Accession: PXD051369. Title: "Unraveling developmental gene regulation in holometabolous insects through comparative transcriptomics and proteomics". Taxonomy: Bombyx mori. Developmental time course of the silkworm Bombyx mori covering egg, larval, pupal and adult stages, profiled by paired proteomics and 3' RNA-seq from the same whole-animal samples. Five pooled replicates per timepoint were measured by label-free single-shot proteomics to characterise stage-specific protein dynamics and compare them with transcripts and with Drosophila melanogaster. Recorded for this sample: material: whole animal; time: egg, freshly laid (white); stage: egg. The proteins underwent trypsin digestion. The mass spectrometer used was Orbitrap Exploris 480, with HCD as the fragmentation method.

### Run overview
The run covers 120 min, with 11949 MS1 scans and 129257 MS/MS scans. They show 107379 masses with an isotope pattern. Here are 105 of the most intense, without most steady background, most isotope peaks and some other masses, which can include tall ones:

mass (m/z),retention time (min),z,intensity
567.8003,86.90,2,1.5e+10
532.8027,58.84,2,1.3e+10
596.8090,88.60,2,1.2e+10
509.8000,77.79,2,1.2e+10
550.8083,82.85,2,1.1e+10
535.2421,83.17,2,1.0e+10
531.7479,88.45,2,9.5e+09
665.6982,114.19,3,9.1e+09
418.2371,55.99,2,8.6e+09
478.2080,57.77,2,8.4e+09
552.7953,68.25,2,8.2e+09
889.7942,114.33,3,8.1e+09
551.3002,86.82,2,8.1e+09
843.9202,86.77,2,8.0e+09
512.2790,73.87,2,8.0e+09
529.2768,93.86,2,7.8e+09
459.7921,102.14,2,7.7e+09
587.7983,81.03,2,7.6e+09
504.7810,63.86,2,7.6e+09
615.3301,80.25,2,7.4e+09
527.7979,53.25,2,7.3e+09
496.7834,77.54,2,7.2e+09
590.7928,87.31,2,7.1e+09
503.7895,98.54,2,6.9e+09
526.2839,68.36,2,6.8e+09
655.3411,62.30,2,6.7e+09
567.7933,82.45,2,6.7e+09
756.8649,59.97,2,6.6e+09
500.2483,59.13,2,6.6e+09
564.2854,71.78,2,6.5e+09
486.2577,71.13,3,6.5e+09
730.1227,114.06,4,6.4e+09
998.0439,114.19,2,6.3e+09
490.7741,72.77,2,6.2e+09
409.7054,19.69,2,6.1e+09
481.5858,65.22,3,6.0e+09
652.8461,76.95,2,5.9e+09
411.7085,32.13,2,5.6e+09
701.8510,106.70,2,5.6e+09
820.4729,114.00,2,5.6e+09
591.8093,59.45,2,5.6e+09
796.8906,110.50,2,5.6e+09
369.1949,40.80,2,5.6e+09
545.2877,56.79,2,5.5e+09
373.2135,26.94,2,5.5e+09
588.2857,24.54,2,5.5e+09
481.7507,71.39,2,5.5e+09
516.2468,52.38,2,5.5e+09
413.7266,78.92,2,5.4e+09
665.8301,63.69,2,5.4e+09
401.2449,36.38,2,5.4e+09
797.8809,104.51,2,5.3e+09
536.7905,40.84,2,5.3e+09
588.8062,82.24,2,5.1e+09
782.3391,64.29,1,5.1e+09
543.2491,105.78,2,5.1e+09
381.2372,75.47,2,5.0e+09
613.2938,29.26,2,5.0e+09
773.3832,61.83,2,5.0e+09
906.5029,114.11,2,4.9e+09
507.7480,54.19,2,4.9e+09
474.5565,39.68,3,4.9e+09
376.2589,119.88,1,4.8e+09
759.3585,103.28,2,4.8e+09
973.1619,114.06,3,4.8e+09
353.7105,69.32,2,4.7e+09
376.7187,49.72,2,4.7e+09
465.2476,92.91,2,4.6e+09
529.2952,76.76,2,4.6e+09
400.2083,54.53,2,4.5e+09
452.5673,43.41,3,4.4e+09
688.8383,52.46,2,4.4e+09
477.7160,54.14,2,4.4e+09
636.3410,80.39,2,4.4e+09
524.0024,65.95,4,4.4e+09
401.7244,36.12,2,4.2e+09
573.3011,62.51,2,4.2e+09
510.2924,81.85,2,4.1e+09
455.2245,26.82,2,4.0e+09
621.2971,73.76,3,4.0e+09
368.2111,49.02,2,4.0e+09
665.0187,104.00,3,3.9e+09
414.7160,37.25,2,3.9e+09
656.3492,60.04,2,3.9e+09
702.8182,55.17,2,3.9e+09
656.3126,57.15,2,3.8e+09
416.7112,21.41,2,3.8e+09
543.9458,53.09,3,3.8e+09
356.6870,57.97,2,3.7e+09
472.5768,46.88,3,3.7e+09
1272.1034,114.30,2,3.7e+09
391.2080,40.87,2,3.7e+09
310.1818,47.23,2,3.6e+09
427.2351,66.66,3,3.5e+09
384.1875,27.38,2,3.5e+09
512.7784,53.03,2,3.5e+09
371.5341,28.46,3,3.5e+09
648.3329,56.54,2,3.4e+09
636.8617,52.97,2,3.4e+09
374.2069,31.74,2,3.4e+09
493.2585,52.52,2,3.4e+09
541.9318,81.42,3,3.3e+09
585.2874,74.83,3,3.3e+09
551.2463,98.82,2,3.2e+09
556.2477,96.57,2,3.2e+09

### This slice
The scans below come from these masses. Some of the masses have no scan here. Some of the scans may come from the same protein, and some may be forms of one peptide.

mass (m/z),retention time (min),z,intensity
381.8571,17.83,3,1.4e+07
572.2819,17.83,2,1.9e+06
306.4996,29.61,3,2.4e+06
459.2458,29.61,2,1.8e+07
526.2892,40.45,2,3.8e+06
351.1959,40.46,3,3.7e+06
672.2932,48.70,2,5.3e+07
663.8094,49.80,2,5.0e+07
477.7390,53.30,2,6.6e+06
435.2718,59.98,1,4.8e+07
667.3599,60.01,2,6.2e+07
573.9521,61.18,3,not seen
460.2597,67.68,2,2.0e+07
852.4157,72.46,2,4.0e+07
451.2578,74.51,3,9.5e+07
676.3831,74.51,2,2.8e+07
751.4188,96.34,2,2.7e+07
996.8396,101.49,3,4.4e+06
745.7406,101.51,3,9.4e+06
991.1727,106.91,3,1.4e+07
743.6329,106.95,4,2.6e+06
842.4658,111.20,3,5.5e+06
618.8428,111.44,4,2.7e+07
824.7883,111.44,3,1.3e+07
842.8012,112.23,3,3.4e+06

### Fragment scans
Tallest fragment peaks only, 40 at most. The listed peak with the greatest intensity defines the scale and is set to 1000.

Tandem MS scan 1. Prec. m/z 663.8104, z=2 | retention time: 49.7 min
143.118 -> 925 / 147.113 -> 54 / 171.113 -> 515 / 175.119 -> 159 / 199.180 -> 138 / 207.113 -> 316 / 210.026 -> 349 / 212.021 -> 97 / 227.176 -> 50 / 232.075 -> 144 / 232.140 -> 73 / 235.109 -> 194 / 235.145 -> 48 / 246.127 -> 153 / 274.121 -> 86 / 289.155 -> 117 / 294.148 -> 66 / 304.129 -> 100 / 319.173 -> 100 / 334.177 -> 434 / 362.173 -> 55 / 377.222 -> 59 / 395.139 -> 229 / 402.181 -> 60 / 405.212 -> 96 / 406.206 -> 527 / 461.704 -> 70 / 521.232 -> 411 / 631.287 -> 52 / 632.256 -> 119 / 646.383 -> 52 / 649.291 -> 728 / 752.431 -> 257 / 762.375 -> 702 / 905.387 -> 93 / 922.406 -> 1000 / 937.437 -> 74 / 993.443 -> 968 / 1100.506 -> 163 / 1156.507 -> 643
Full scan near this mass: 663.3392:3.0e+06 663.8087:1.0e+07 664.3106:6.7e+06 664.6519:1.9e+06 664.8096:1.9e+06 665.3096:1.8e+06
Assignment: AVYAC(cam)LQDSSGR (firm, 99%)
Matched peaks:
* 175.119 = y_1
* 232.140 = y_2
* 319.173 = y_3
* 406.206 = y_4
* 521.232 = y_5
* 649.291 = y_6
* 762.375 = y_7
* 922.406 = y_8
* 461.704 = y_8^2+
* 993.443 = y_9
* 1156.507 = y_10
* 171.113 = b_2
* 334.177 = b_3
* 405.212 = b_4
* 905.387 = y_8-NH3
* 143.118 = a_2
* 377.222 = a_4
* 207.113 = internal YA-CO
* 232.075 = internal AC(cam)
* 235.109 = internal YA
* 246.127 = internal C(cam)L-CO
* 274.121 = internal C(cam)L
* 395.139 = internal YAC(cam)
* 402.181 = internal C(cam)LQ

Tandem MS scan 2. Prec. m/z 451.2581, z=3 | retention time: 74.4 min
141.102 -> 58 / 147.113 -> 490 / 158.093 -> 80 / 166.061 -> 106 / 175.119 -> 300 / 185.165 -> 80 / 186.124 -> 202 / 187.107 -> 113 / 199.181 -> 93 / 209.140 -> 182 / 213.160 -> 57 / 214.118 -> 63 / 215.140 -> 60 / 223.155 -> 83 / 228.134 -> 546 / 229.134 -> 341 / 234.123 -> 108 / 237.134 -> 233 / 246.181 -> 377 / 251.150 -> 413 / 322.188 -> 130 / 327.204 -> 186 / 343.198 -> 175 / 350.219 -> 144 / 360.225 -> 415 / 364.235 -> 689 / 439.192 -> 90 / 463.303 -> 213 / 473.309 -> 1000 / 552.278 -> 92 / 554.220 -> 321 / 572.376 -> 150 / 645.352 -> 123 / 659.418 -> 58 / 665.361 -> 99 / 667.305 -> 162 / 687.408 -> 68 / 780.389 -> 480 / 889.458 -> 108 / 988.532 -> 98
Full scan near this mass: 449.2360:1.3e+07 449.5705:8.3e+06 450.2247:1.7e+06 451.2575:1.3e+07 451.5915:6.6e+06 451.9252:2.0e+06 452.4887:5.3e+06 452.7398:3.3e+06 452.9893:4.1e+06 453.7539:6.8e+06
Assignment: ILHVSDDVLNVK (good, 95%)
Matched peaks:
* 147.113 = y_1
* 246.181 = y_2
* 360.225 = y_3
* 473.309 = y_4
* 572.376 = y_5
* 687.408 = y_6
* 889.458 = y_8
* 988.532 = y_9
* 364.235 = b_3
* 463.303 = b_4
* 665.361 = b_6
* 780.389 = b_7
* 343.198 = y_3-NH3
* 199.181 = a_2
* 185.165 = internal VL-CO
* 186.124 = internal NV-CO
* 187.107 = internal VS
* 209.140 = internal HV-CO
* 213.160 = internal VL
* 214.118 = internal NV
* 223.155 = internal LH-CO
* 228.134 = internal LN
* 237.134 = internal HV
* 251.150 = internal LH
* 327.204 = internal VLN
* 350.219 = internal LHV
* 439.192 = internal HVSD

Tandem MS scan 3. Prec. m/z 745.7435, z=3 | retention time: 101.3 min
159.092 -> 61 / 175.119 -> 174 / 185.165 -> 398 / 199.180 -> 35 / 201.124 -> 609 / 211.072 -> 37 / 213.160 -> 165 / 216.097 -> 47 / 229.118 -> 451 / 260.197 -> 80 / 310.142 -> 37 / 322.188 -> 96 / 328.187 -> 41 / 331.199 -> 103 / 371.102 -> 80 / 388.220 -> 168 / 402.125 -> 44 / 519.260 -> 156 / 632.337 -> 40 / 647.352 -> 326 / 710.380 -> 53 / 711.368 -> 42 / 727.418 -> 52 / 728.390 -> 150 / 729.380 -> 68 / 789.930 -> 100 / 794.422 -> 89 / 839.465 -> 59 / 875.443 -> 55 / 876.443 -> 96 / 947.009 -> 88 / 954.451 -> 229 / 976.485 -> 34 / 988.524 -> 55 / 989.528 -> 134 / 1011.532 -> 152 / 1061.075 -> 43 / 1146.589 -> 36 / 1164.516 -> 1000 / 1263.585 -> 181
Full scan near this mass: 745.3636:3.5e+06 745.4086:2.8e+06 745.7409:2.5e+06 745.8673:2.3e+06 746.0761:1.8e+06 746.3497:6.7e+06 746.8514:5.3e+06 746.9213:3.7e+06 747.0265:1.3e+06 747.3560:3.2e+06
Assignment: IVESQVGSVRPYILC(cam)C(cam)IIK picked at isotope +1 (good, 90%)
Matched peaks:
* 260.197 = y_2
* 789.930 = y_13^2+
* 839.465 = y_14^2+
* 947.009 = y_16^2+
* 1011.532 = y_17^2+
* 1061.075 = y_18^2+
* 213.160 = b_2
* 185.165 = a_2

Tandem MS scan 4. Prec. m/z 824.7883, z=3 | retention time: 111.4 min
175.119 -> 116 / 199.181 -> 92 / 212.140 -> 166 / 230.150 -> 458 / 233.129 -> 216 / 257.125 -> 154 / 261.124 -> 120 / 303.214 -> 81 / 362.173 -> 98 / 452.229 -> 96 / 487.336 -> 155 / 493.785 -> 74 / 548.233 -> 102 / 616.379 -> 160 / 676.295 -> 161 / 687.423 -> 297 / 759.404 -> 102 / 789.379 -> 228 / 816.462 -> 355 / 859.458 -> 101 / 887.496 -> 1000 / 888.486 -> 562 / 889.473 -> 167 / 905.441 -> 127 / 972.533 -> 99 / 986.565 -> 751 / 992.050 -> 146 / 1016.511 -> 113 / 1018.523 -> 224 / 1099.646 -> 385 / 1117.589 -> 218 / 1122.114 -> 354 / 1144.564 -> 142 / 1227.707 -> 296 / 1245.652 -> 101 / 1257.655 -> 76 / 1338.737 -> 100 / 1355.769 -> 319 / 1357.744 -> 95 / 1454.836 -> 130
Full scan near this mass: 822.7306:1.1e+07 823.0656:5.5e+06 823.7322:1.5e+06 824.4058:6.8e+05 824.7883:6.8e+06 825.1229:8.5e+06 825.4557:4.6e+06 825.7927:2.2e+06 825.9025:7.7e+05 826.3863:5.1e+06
Assignment: TKPYTGEQLVQQLVAEAEALRK (firm, 99%)
Matched peaks:
* 303.214 = y_2
* 487.336 = y_4
* 616.379 = y_5
* 687.423 = y_6
* 816.462 = y_7
* 887.496 = y_8
* 986.565 = y_9
* 493.785 = y_9^2+
* 1099.646 = y_10
* 1227.707 = y_11
* 1355.769 = y_12
* 1454.836 = y_13
* 992.050 = y_18^2+
* 1122.114 = y_20^2+
* 230.150 = b_2
* 905.441 = b_8
* 1018.523 = b_9
* 1117.589 = b_10
* 1245.652 = b_11
* 1338.737 = y_12-NH3
* 212.140 = b_2-H2O
* 233.129 = internal PY-CO
* 257.125 = internal QQ
* 261.124 = internal PY
* 362.173 = internal PYT
* 548.233 = internal PYTGE
* 676.295 = internal PYTGEQ

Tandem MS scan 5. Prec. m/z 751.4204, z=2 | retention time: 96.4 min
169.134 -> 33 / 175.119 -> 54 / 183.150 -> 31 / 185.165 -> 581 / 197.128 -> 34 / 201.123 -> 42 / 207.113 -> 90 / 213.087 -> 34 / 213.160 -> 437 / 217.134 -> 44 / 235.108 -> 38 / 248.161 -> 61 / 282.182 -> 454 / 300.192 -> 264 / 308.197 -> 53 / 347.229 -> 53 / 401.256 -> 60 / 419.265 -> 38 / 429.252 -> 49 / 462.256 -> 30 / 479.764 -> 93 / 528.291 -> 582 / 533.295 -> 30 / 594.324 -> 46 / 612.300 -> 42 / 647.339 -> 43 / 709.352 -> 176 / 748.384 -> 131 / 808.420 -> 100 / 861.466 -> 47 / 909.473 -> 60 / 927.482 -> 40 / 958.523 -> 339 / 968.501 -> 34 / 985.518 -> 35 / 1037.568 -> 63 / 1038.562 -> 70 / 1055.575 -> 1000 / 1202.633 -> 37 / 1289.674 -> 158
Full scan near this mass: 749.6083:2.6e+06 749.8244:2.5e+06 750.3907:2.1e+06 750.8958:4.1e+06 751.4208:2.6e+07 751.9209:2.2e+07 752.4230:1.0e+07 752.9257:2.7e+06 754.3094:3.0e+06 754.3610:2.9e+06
Assignment: VISFPPITNADVTK (firm, 99%)
Matched peaks:
* 248.161 = y_2
* 347.229 = y_3
* 462.256 = y_4
* 533.295 = y_5
* 647.339 = y_6
* 748.384 = y_7
* 861.466 = y_8
* 958.523 = y_9
* 479.764 = y_9^2+
* 1055.575 = y_10
* 528.291 = y_10^2+
* 1202.633 = y_11
* 1289.674 = y_12
* 213.160 = b_2
* 300.192 = b_3
* 1037.568 = y_10-H2O
* 282.182 = b_3-H2O
* 429.252 = b_4-H2O
* 185.165 = a_2
* 201.123 = internal IS
* 207.113 = internal SF-CO
* 235.108 = internal SF
* 308.197 = internal PPI
* 594.324 = internal PPITNA
* 612.300 = internal PITNAD
* 1038.562 = y_10-H2O 13C

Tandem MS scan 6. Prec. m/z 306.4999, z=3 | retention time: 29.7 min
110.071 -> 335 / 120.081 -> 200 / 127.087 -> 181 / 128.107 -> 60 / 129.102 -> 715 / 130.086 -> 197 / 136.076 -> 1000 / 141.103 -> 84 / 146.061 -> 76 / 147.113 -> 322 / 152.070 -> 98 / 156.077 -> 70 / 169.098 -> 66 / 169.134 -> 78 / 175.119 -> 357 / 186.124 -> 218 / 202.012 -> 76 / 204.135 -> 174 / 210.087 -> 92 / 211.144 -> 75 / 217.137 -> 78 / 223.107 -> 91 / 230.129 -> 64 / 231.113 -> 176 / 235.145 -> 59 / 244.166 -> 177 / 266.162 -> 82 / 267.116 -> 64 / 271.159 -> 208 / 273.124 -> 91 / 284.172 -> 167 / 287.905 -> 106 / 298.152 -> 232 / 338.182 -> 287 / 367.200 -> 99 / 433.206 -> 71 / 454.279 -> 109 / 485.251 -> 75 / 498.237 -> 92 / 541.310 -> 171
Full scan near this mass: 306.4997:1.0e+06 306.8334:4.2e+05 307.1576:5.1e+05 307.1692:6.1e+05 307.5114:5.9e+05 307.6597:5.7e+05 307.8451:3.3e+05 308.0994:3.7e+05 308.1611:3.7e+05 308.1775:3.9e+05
Assignment: NVYSGIHK (good, 95%)
Matched peaks:
* 147.113 = y_1
* 284.172 = y_2
* 454.279 = y_4
* 541.310 = y_5
* 271.159 = y_5^2+
* 129.102 = y_1-H2O
* 130.086 = y_1-NH3
* 266.162 = y_2-H2O
* 186.124 = a_2
* 110.071 = immonium H
* 136.076 = immonium Y

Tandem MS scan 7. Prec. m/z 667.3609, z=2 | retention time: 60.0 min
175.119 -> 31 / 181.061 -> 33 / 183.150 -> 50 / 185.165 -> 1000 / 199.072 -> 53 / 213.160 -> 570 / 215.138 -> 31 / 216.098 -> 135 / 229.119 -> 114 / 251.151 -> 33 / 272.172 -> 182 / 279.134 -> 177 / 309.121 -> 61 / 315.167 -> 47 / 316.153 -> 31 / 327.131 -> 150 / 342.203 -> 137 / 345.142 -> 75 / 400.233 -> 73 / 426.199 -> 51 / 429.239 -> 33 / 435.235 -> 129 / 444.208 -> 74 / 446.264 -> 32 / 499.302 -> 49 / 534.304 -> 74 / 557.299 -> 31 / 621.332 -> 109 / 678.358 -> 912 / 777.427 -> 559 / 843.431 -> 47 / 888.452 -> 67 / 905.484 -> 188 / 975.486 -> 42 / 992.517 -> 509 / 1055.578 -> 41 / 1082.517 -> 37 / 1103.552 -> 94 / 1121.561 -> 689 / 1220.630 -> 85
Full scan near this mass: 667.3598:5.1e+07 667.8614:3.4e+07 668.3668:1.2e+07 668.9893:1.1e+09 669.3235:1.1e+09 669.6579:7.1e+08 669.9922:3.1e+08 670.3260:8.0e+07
Assignment: IVESQVGSVRPY (firm, 99%)
Matched peaks:
* 279.134 = y_2
* 435.235 = y_3
* 534.304 = y_4
* 621.332 = y_5
* 678.358 = y_6
* 777.427 = y_7
* 905.484 = y_8
* 992.517 = y_9
* 1121.561 = y_10
* 1220.630 = y_11
* 213.160 = b_2
* 342.203 = b_3
* 429.239 = b_4
* 557.299 = b_5
* 1055.578 = b_10
* 888.452 = y_8-NH3
* 975.486 = y_9-NH3
* 1103.552 = y_10-H2O
* 185.165 = a_2
* 216.098 = internal SQ
* 229.119 = internal VE
* 315.167 = internal SQV
* 316.153 = internal VES
* 327.131 = internal ESQ-H2O
* 345.142 = internal ESQ
* 400.233 = internal GSVR
* 444.208 = internal VESQ

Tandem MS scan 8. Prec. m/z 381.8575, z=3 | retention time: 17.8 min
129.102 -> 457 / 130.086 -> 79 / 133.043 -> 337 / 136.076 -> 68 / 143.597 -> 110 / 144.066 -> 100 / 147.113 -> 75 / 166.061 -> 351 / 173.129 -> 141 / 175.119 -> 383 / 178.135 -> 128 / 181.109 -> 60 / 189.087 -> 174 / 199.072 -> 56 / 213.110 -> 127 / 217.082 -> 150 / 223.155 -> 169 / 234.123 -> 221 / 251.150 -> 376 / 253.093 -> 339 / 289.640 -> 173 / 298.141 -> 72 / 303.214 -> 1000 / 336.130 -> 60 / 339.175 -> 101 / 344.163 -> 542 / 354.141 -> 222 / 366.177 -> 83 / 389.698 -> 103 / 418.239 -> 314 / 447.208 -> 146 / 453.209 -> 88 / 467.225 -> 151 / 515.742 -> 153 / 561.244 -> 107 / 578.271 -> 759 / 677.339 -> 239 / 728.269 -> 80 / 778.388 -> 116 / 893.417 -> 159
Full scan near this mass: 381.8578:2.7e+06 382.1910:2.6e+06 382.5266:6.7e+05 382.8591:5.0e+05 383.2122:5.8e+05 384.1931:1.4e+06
Assignment: LHDTVC(cam)DKR (firm, 99%)
Matched peaks:
* 175.119 = y_1
* 303.214 = y_2
* 418.239 = y_3
* 578.271 = y_4
* 289.640 = y_4^2+
* 677.339 = y_5
* 339.175 = y_5^2+
* 778.388 = y_6
* 389.698 = y_6^2+
* 893.417 = y_7
* 447.208 = y_7^2+
* 515.742 = y_8^2+
* 344.163 = y_8^3+
* 251.150 = b_2
* 366.177 = b_3
* 467.225 = b_4
* 143.597 = y_2-NH3^2+
* 561.244 = y_4-NH3
* 223.155 = a_2
* 189.087 = internal DT-CO
* 199.072 = internal DT-H2O
* 217.082 = internal DT
* 253.093 = internal HD
* 336.130 = internal HDT-H2O
* 354.141 = internal HDT
* 453.209 = internal HDTV
* 133.043 = immonium C(cam)

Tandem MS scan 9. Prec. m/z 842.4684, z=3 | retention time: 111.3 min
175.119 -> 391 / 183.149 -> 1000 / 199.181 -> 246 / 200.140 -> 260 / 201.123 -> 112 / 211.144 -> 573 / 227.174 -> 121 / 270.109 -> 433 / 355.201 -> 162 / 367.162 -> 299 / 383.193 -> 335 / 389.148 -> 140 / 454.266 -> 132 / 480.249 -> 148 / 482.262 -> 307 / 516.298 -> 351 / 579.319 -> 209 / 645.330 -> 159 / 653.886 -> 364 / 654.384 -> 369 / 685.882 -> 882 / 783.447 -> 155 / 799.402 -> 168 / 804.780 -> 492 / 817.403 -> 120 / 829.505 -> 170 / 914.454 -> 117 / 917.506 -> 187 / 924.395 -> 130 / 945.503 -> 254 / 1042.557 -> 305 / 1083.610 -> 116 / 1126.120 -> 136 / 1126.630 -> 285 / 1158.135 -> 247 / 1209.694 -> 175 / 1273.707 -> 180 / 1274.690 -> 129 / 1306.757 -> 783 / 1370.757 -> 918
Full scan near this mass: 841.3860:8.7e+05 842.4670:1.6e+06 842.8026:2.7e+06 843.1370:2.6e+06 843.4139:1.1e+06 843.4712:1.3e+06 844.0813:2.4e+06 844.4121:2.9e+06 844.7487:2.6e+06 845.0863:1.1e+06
Assignment: LPPGDLVYTAKPPSM(ox)LSLIPLMR (good, 90%)
Matched peaks:
* 175.119 = y_1
* 516.298 = y_4
* 829.505 = y_7
* 1273.707 = y_11
* 1370.757 = y_12
* 685.882 = y_12^2+
* 917.506 = y_16^2+
* 1158.135 = y_21^2+
* 804.780 = y_22^3+
* 211.144 = b_2
* 480.249 = b_5
* 1306.757 = y_12-CH4SO
* 653.886 = y_12-CH4SO^2+
* 183.149 = a_2
* 199.181 = internal LI-CO
* 200.140 = internal AK
* 201.123 = internal LS
* 227.174 = internal LI
* 270.109 = internal PGD
* 367.162 = internal PPGD
* 383.193 = internal PGDL
* 482.262 = internal PGDLV
* 579.319 = internal PPGDLV
* 645.330 = internal PGDLVY
* 654.384 = y_12-CH4SO^2+ 13C

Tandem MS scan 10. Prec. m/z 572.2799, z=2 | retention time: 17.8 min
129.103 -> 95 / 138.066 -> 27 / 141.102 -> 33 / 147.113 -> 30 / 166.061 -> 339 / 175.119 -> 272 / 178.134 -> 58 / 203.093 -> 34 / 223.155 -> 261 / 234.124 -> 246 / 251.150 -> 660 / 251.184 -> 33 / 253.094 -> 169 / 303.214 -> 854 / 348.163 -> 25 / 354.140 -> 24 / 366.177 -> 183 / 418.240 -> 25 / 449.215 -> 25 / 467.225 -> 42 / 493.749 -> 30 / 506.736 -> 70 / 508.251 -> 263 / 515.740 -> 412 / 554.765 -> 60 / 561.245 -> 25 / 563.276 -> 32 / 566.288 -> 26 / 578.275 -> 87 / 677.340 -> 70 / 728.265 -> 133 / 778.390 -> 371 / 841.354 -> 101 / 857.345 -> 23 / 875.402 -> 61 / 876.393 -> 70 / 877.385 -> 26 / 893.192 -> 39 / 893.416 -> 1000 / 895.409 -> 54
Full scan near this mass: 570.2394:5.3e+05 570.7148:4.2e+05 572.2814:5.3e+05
The same neutral mass as scan 8, at another charge and at about the same time. The peaks in common include that scan's y_1, y_2, y_3, y_4, y_5, y_6, y_7 and y_8^2+.
Assignment: LHDTVC(cam)DKR (good, 90%)
Matched peaks:
* 175.119 = y_1
* 303.214 = y_2
* 418.240 = y_3
* 578.275 = y_4
* 677.340 = y_5
* 778.390 = y_6
* 893.416 = y_7
* 515.740 = y_8^2+
* 251.150 = b_2
* 366.177 = b_3
* 467.225 = b_4
* 566.288 = b_5
* 841.354 = b_7
* 561.245 = y_4-NH3
* 875.402 = y_7-H2O
* 876.393 = y_7-NH3
* 506.736 = y_8-H2O^2+
* 348.163 = b_3-H2O
* 449.215 = b_4-H2O
* 223.155 = a_2
* 563.276 = p-H2O^2+
* 253.094 = internal HD
* 354.140 = internal HDT

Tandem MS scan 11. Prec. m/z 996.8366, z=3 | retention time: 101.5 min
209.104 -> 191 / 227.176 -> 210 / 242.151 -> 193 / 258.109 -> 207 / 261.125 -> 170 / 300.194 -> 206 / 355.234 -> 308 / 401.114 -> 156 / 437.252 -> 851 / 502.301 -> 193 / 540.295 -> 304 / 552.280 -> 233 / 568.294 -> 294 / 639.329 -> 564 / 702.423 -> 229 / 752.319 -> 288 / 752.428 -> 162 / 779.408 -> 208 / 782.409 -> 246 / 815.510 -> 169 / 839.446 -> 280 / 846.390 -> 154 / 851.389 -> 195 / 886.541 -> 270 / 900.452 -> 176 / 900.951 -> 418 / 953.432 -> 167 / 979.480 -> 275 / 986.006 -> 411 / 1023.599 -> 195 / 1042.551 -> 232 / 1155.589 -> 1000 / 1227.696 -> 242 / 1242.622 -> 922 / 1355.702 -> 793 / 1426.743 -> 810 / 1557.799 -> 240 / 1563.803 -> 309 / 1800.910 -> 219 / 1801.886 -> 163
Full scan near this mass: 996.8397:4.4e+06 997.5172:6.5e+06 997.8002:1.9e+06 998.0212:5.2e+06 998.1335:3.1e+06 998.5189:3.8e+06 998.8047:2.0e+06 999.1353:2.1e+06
Assignment: ILQEC(cam)LM(ox)LGIGADSQDGFHALTVQQVK picked at isotope +1 (good, 90%)
Matched peaks:
* 502.301 = y_4
* 702.423 = y_6
* 815.510 = y_7
* 886.541 = y_8
* 1023.599 = y_9
* 1227.696 = y_11
* 1557.799 = y_14
* 779.408 = y_14^2+
* 1800.910 = y_17
* 900.951 = y_17^2+
* 986.006 = y_19^2+
* 1042.551 = y_20^2+
* 227.176 = b_2
* 355.234 = b_3
* 242.151 = internal IGA

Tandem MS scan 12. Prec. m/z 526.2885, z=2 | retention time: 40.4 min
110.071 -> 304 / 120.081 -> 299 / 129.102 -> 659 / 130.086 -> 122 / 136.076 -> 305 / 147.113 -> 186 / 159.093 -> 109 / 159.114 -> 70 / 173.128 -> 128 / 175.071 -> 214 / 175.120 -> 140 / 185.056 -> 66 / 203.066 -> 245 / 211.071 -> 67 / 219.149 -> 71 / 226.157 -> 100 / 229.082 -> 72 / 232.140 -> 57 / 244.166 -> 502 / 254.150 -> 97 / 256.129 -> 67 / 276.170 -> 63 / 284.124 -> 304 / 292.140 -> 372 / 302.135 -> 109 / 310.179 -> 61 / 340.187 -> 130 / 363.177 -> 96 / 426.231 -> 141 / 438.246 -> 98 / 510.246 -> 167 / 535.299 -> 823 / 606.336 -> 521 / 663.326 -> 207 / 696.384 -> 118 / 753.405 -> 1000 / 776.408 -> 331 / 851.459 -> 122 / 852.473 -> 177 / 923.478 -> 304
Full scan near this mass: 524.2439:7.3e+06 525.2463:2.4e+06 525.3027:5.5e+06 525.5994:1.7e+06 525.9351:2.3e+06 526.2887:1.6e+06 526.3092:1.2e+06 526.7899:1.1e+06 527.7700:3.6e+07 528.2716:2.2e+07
Assignment: KFIQMQTR (good, 90%)
Matched peaks:
* 175.120 = y_1
* 663.326 = y_5
* 923.478 = y_7
* 276.170 = b_2
* 776.408 = b_6
* 120.081 = immonium F

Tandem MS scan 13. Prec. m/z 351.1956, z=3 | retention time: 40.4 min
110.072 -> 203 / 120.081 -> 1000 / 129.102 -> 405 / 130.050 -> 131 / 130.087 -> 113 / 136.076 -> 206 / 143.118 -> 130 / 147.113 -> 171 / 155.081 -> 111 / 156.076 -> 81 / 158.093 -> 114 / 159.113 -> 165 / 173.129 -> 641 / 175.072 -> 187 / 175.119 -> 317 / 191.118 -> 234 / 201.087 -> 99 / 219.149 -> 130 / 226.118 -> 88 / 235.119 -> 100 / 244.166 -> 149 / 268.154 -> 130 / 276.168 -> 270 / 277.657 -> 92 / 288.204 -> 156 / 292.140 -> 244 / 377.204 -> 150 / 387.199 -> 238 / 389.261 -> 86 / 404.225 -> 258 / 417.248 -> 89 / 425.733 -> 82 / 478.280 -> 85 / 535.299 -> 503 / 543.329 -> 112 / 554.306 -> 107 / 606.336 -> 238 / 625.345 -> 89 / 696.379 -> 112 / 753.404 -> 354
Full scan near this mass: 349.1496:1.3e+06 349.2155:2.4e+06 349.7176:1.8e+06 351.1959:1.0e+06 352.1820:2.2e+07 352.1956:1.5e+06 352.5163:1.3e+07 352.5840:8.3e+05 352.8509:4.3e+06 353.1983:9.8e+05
Assignment: SLPGAAHELR picked at isotope +1 (good, 90%); or KFIQMQTR (speculative, 5%)
More than one peptide fits the precursor and some of the fragments.
Matched peaks, assuming the first:
* 175.119 = y_1
* 288.204 = y_2
* 417.248 = y_3
* 554.306 = y_4
* 277.657 = y_4^2+
* 625.345 = y_5
* 696.379 = y_6
* 753.404 = y_7
* 377.204 = y_7^2+
* 425.733 = y_8^2+
* 158.093 = y_1-NH3
* 173.129 = a_2
* 226.118 = internal PGA
* 110.072 = immonium H

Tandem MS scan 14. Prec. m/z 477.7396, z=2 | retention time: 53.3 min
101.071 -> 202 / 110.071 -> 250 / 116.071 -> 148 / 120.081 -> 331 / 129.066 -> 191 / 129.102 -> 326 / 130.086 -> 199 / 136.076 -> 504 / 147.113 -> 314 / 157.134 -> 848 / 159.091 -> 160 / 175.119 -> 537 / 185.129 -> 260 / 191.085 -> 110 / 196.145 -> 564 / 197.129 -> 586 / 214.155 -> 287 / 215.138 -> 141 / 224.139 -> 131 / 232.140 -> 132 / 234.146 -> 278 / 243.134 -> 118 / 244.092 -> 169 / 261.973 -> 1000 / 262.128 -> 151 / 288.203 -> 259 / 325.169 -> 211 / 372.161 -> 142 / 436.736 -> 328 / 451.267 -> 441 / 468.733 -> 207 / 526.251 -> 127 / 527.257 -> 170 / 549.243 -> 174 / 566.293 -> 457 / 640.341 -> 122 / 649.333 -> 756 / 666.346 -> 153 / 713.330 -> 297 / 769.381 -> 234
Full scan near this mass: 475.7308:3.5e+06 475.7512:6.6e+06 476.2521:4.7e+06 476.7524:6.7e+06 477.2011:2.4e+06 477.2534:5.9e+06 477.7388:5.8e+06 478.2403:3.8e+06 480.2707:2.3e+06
Assignment: QIM(ox)DYIR (firm, 99%)
Matched peaks:
* 175.119 = y_1
* 288.203 = y_2
* 451.267 = y_3
* 566.293 = y_4
* 713.330 = y_5
* 649.333 = y_5-CH4SO
* 224.139 = b_2-H2O
* 372.161 = b_3-NH3
* 101.071 = a_1
* 214.155 = a_2
* 468.733 = p-H2O^2+
* 136.076 = immonium Y

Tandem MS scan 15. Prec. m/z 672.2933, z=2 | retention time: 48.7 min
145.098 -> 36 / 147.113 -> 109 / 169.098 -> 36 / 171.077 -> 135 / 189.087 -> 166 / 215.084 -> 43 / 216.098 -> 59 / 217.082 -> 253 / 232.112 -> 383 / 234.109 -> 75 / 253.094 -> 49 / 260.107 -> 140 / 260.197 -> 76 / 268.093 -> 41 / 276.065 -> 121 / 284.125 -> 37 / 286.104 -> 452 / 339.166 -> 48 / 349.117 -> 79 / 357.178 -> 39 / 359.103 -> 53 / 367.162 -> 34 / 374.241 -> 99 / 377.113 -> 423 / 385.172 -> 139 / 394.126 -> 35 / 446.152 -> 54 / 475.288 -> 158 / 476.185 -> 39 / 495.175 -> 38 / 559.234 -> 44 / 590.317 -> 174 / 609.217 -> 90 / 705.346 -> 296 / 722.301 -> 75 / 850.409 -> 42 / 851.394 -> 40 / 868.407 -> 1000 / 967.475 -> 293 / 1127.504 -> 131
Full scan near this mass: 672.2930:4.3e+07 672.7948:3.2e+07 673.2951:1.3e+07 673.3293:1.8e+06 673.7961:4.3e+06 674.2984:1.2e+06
Assignment: TDC(cam)VYDDTNIK (firm, 99%)
Matched peaks:
* 147.113 = y_1
* 260.197 = y_2
* 374.241 = y_3
* 475.288 = y_4
* 590.317 = y_5
* 705.346 = y_6
* 868.407 = y_7
* 967.475 = y_8
* 1127.504 = y_9
* 217.082 = b_2
* 377.113 = b_3
* 476.185 = b_4
* 359.103 = b_3-H2O
* 189.087 = a_2
* 349.117 = a_3
* 216.098 = internal TN
* 232.112 = internal C(cam)V-CO
* 260.107 = internal C(cam)V
* 276.065 = internal DC(cam)
* 394.126 = internal YDD
* 446.152 = internal DDTN
* 495.175 = internal YDDT

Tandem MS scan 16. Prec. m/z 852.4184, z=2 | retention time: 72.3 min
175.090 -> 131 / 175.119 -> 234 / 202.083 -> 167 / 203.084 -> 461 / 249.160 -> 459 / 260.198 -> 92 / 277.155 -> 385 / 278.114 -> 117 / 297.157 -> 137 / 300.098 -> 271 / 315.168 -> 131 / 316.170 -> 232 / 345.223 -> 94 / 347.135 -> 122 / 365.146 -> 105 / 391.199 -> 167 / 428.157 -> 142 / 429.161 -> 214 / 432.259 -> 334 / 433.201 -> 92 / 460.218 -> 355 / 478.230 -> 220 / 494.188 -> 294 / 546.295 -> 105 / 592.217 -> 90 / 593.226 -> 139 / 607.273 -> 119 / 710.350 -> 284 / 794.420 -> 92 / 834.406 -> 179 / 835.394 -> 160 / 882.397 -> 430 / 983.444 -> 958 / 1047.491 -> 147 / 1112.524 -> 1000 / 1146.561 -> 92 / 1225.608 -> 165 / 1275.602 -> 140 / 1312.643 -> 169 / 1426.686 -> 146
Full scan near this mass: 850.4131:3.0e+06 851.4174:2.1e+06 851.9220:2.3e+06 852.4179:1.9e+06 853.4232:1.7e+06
Assignment: AMLIEVTSHSSLGAC(cam)K (fair, 70%); or none of these (speculative, 30%)
Matched peaks:
* 1047.491 = y_10
* 1146.561 = y_11
* 1275.602 = y_12
* 203.084 = b_2
* 316.170 = b_3
* 175.090 = a_2

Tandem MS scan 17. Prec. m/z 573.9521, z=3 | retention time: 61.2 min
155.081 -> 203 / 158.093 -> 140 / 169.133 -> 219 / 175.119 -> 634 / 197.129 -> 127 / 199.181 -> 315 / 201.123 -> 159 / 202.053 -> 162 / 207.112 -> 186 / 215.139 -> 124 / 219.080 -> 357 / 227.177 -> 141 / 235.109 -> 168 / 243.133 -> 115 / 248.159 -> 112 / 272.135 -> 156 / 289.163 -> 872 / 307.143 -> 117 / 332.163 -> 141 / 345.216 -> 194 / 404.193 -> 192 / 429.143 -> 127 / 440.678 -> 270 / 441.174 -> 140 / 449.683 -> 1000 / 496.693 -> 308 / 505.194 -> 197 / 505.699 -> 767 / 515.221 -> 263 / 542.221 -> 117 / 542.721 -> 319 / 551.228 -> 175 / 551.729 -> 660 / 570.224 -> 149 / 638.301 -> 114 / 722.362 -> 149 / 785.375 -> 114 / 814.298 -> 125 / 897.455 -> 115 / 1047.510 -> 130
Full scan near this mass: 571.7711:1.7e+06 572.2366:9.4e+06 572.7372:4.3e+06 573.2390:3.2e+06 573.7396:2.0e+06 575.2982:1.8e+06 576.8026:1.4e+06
Assignment: AM(ox)LIEVTSHSSLGAC(cam)K (good, 90%)
Matched peaks:
* 307.143 = y_2
* 638.301 = y_12^2+
* 219.080 = b_2
* 332.163 = b_3
* 155.081 = b_2-CH4SO

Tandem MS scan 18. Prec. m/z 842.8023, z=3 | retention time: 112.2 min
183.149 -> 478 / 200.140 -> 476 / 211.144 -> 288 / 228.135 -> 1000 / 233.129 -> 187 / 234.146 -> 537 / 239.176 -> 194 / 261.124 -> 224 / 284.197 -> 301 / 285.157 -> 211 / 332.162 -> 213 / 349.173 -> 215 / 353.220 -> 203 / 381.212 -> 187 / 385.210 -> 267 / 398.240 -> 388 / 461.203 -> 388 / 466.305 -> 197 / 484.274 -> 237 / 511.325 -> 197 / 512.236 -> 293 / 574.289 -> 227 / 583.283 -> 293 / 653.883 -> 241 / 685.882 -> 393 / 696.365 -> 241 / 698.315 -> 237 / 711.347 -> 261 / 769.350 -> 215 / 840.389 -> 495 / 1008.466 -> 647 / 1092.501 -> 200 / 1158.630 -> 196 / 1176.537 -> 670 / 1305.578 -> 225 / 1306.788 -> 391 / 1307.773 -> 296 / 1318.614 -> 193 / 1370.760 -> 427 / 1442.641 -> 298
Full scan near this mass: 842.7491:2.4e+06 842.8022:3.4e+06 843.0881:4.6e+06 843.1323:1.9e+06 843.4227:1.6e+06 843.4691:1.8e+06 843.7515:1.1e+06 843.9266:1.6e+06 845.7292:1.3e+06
Assignment: no reliable match

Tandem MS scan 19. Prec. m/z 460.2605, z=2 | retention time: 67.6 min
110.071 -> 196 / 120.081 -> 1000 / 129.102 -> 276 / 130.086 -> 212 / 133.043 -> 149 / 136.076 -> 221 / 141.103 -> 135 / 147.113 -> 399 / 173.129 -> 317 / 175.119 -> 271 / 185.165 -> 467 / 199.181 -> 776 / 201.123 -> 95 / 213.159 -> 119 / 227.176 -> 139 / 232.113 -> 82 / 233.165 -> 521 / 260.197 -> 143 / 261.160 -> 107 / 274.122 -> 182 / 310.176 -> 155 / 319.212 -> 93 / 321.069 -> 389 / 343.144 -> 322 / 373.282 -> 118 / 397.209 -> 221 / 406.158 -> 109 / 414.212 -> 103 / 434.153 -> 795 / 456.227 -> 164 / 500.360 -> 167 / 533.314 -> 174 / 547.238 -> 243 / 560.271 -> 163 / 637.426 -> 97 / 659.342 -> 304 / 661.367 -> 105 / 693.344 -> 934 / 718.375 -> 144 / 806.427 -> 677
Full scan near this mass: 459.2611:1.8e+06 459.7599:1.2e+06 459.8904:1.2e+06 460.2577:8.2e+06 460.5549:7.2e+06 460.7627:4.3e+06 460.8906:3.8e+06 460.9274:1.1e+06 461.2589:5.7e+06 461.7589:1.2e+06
Assignment: ILC(cam)C(cam)IIK (firm, 99%)
Matched peaks:
* 147.113 = y_1
* 260.197 = y_2
* 373.282 = y_3
* 533.314 = y_4
* 693.344 = y_5
* 806.427 = y_6
* 227.176 = b_2
* 547.238 = b_4
* 129.102 = y_1-H2O
* 130.086 = y_1-NH3
* 199.181 = a_2
* 434.153 = internal LC(cam)C(cam)
* 133.043 = immonium C(cam)

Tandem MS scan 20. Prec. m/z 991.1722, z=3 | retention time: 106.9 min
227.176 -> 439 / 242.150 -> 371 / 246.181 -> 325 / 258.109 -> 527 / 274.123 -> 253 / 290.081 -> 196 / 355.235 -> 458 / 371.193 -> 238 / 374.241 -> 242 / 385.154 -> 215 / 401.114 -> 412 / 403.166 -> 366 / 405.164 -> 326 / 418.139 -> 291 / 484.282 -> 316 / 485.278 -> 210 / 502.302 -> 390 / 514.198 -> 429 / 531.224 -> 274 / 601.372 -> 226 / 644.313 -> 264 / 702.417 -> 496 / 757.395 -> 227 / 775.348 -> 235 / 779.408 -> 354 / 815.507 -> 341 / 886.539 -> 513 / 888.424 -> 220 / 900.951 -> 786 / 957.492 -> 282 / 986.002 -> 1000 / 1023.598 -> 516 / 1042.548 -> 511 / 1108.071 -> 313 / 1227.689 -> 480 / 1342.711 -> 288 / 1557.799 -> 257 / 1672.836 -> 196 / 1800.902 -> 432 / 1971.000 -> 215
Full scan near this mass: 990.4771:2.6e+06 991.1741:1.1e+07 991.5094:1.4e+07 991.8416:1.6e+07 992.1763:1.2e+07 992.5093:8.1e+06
Assignment: ILQEC(cam)LMLGIGADSQDGFHALTVQQVK (firm, 99%)
Matched peaks:
* 246.181 = y_2
* 374.241 = y_3
* 502.302 = y_4
* 601.372 = y_5
* 702.417 = y_6
* 815.507 = y_7
* 886.539 = y_8
* 1023.598 = y_9
* 1227.689 = y_11
* 1342.711 = y_12
* 1557.799 = y_14
* 779.408 = y_14^2+
* 1672.836 = y_15
* 1800.902 = y_17
* 900.951 = y_17^2+
* 957.492 = y_18^2+
* 1971.000 = y_19
* 986.002 = y_19^2+
* 1042.548 = y_20^2+
* 1108.071 = y_21^2+
* 227.176 = b_2
* 355.235 = b_3
* 484.282 = b_4
* 644.313 = b_5
* 757.395 = b_6
* 485.278 = y_4-NH3
* 242.150 = internal LQ
* 258.109 = internal QE
* 274.123 = internal C(cam)L
* 290.081 = internal EC(cam)
* 371.193 = internal LQE
* 385.154 = internal EC(cam)L-H2O
* 403.166 = internal EC(cam)L
* 405.164 = internal C(cam)LM
* 418.139 = internal QEC(cam)
* 531.224 = internal LQEC(cam)

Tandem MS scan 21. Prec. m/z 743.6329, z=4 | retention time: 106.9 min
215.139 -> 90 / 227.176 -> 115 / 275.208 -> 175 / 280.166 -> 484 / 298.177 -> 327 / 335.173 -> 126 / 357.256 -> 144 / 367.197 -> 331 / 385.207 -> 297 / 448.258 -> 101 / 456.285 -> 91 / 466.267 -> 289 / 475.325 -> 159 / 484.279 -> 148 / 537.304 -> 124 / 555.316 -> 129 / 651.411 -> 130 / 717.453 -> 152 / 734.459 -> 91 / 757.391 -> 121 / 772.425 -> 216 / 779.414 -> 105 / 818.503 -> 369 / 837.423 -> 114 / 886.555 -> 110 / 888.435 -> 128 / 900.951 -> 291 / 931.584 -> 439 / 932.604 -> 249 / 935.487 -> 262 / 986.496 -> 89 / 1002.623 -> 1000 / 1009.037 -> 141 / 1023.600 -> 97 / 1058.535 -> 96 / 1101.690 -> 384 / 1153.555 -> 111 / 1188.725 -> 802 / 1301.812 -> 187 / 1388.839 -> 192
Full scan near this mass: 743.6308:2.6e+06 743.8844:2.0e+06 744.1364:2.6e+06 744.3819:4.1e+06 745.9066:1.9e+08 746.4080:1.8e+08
Same neutral mass as scan 20, in a different charge state and at about the same time. The peaks in common include that scan's b_2, b_4, b_6, y_9, y_14^2+ and y_17^2+.
Assignment: ILQEC(cam)LMLGIGADSQDGFHALTVQQVK (good, 90%)
Matched peaks:
* 1023.600 = y_9
* 779.414 = y_14^2+
* 900.951 = y_17^2+
* 227.176 = b_2
* 484.279 = b_4
* 757.391 = b_6
* 888.435 = b_7
* 1058.535 = b_9
* 466.267 = b_4-H2O
* 456.285 = a_4

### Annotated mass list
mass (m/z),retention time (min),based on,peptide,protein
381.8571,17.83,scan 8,LHDTVC(cam)DKR,B3/B4 tRNA-binding domain-containing protein (A0A8R1WIQ6)
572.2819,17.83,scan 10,LHDTVC(cam)DKR,B3/B4 tRNA-binding domain-containing protein (A0A8R1WIQ6)
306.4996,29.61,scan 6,NVYSGIHK,B3/B4 tRNA-binding domain-containing protein (A0A8R1WIQ6)
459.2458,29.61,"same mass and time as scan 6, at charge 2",NVYSGIHK,B3/B4 tRNA-binding domain-containing protein (A0A8R1WIQ6)
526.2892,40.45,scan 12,KFIQMQTR,B3/B4 tRNA-binding domain-containing protein (A0A8R1WIQ6)
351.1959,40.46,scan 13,SLPGAAHELR picked at isotope +1,"Very long-chain specific acyl-CoA dehydrogenase, mitochondrial (A0A8R2LU12)"
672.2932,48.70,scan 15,TDC(cam)VYDDTNIK,B3/B4 tRNA-binding domain-containing protein (A0A8R1WIQ6)
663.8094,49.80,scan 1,AVYAC(cam)LQDSSGR,B3/B4 tRNA-binding domain-containing protein (A0A8R1WIQ6)
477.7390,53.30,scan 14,QIM(ox)DYIR,B3/B4 tRNA-binding domain-containing protein (A0A8R1WIQ6)
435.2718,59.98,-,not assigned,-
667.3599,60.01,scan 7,IVESQVGSVRPY,B3/B4 tRNA-binding domain-containing protein (A0A8R1WIQ6)
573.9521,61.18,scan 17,AM(ox)LIEVTSHSSLGAC(cam)K,B3/B4 tRNA-binding domain-containing protein (A0A8R1WIQ6)
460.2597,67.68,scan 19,ILC(cam)C(cam)IIK,B3/B4 tRNA-binding domain-containing protein (A0A8R1WIQ6)
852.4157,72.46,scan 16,AMLIEVTSHSSLGAC(cam)K (uncertain),"B3/B4 tRNA-binding domain-containing protein (A0A8R1WIQ6), if the peptide is right"
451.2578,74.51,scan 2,ILHVSDDVLNVK,B3/B4 tRNA-binding domain-containing protein (A0A8R1WIQ6)
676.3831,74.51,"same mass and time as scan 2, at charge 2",ILHVSDDVLNVK,B3/B4 tRNA-binding domain-containing protein (A0A8R1WIQ6)
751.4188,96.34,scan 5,VISFPPITNADVTK,B3/B4 tRNA-binding domain-containing protein (A0A8R1WIQ6)
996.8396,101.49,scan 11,ILQEC(cam)LM(ox)LGIGADSQDGFHALTVQQVK picked at isotope +1,B3/B4 tRNA-binding domain-containing protein (A0A8R1WIQ6)
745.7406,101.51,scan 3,IVESQVGSVRPYILC(cam)C(cam)IIK picked at isotope +1,B3/B4 tRNA-binding domain-containing protein (A0A8R1WIQ6)
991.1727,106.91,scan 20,ILQEC(cam)LMLGIGADSQDGFHALTVQQVK,B3/B4 tRNA-binding domain-containing protein (A0A8R1WIQ6)
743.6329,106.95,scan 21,ILQEC(cam)LMLGIGADSQDGFHALTVQQVK,B3/B4 tRNA-binding domain-containing protein (A0A8R1WIQ6)
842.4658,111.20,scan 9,LPPGDLVYTAKPPSM(ox)LSLIPLMR,B3/B4 tRNA-binding domain-containing protein (A0A8R1WIQ6)
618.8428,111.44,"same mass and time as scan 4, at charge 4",TKPYTGEQLVQQLVAEAEALRK,B3/B4 tRNA-binding domain-containing protein (A0A8R1WIQ6)
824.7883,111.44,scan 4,TKPYTGEQLVQQLVAEAEALRK,B3/B4 tRNA-binding domain-containing protein (A0A8R1WIQ6)
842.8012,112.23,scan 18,not assigned,-

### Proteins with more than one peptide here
- Scans 1, 2, 3, 4, 5, 6, 7, 8, 9, 10, 11, 12, 14, 15, 17, 19, 20 and 21: 15 peptides of B3/B4 tRNA-binding domain-containing protein (A0A8R1WIQ6). These scans cover residues 232-238, 278-308, 319-335, 348-392, 397-404, 413-438, 445-460, 466-492 and 508-518 of its 525 residues. Scan 16 may belong here too.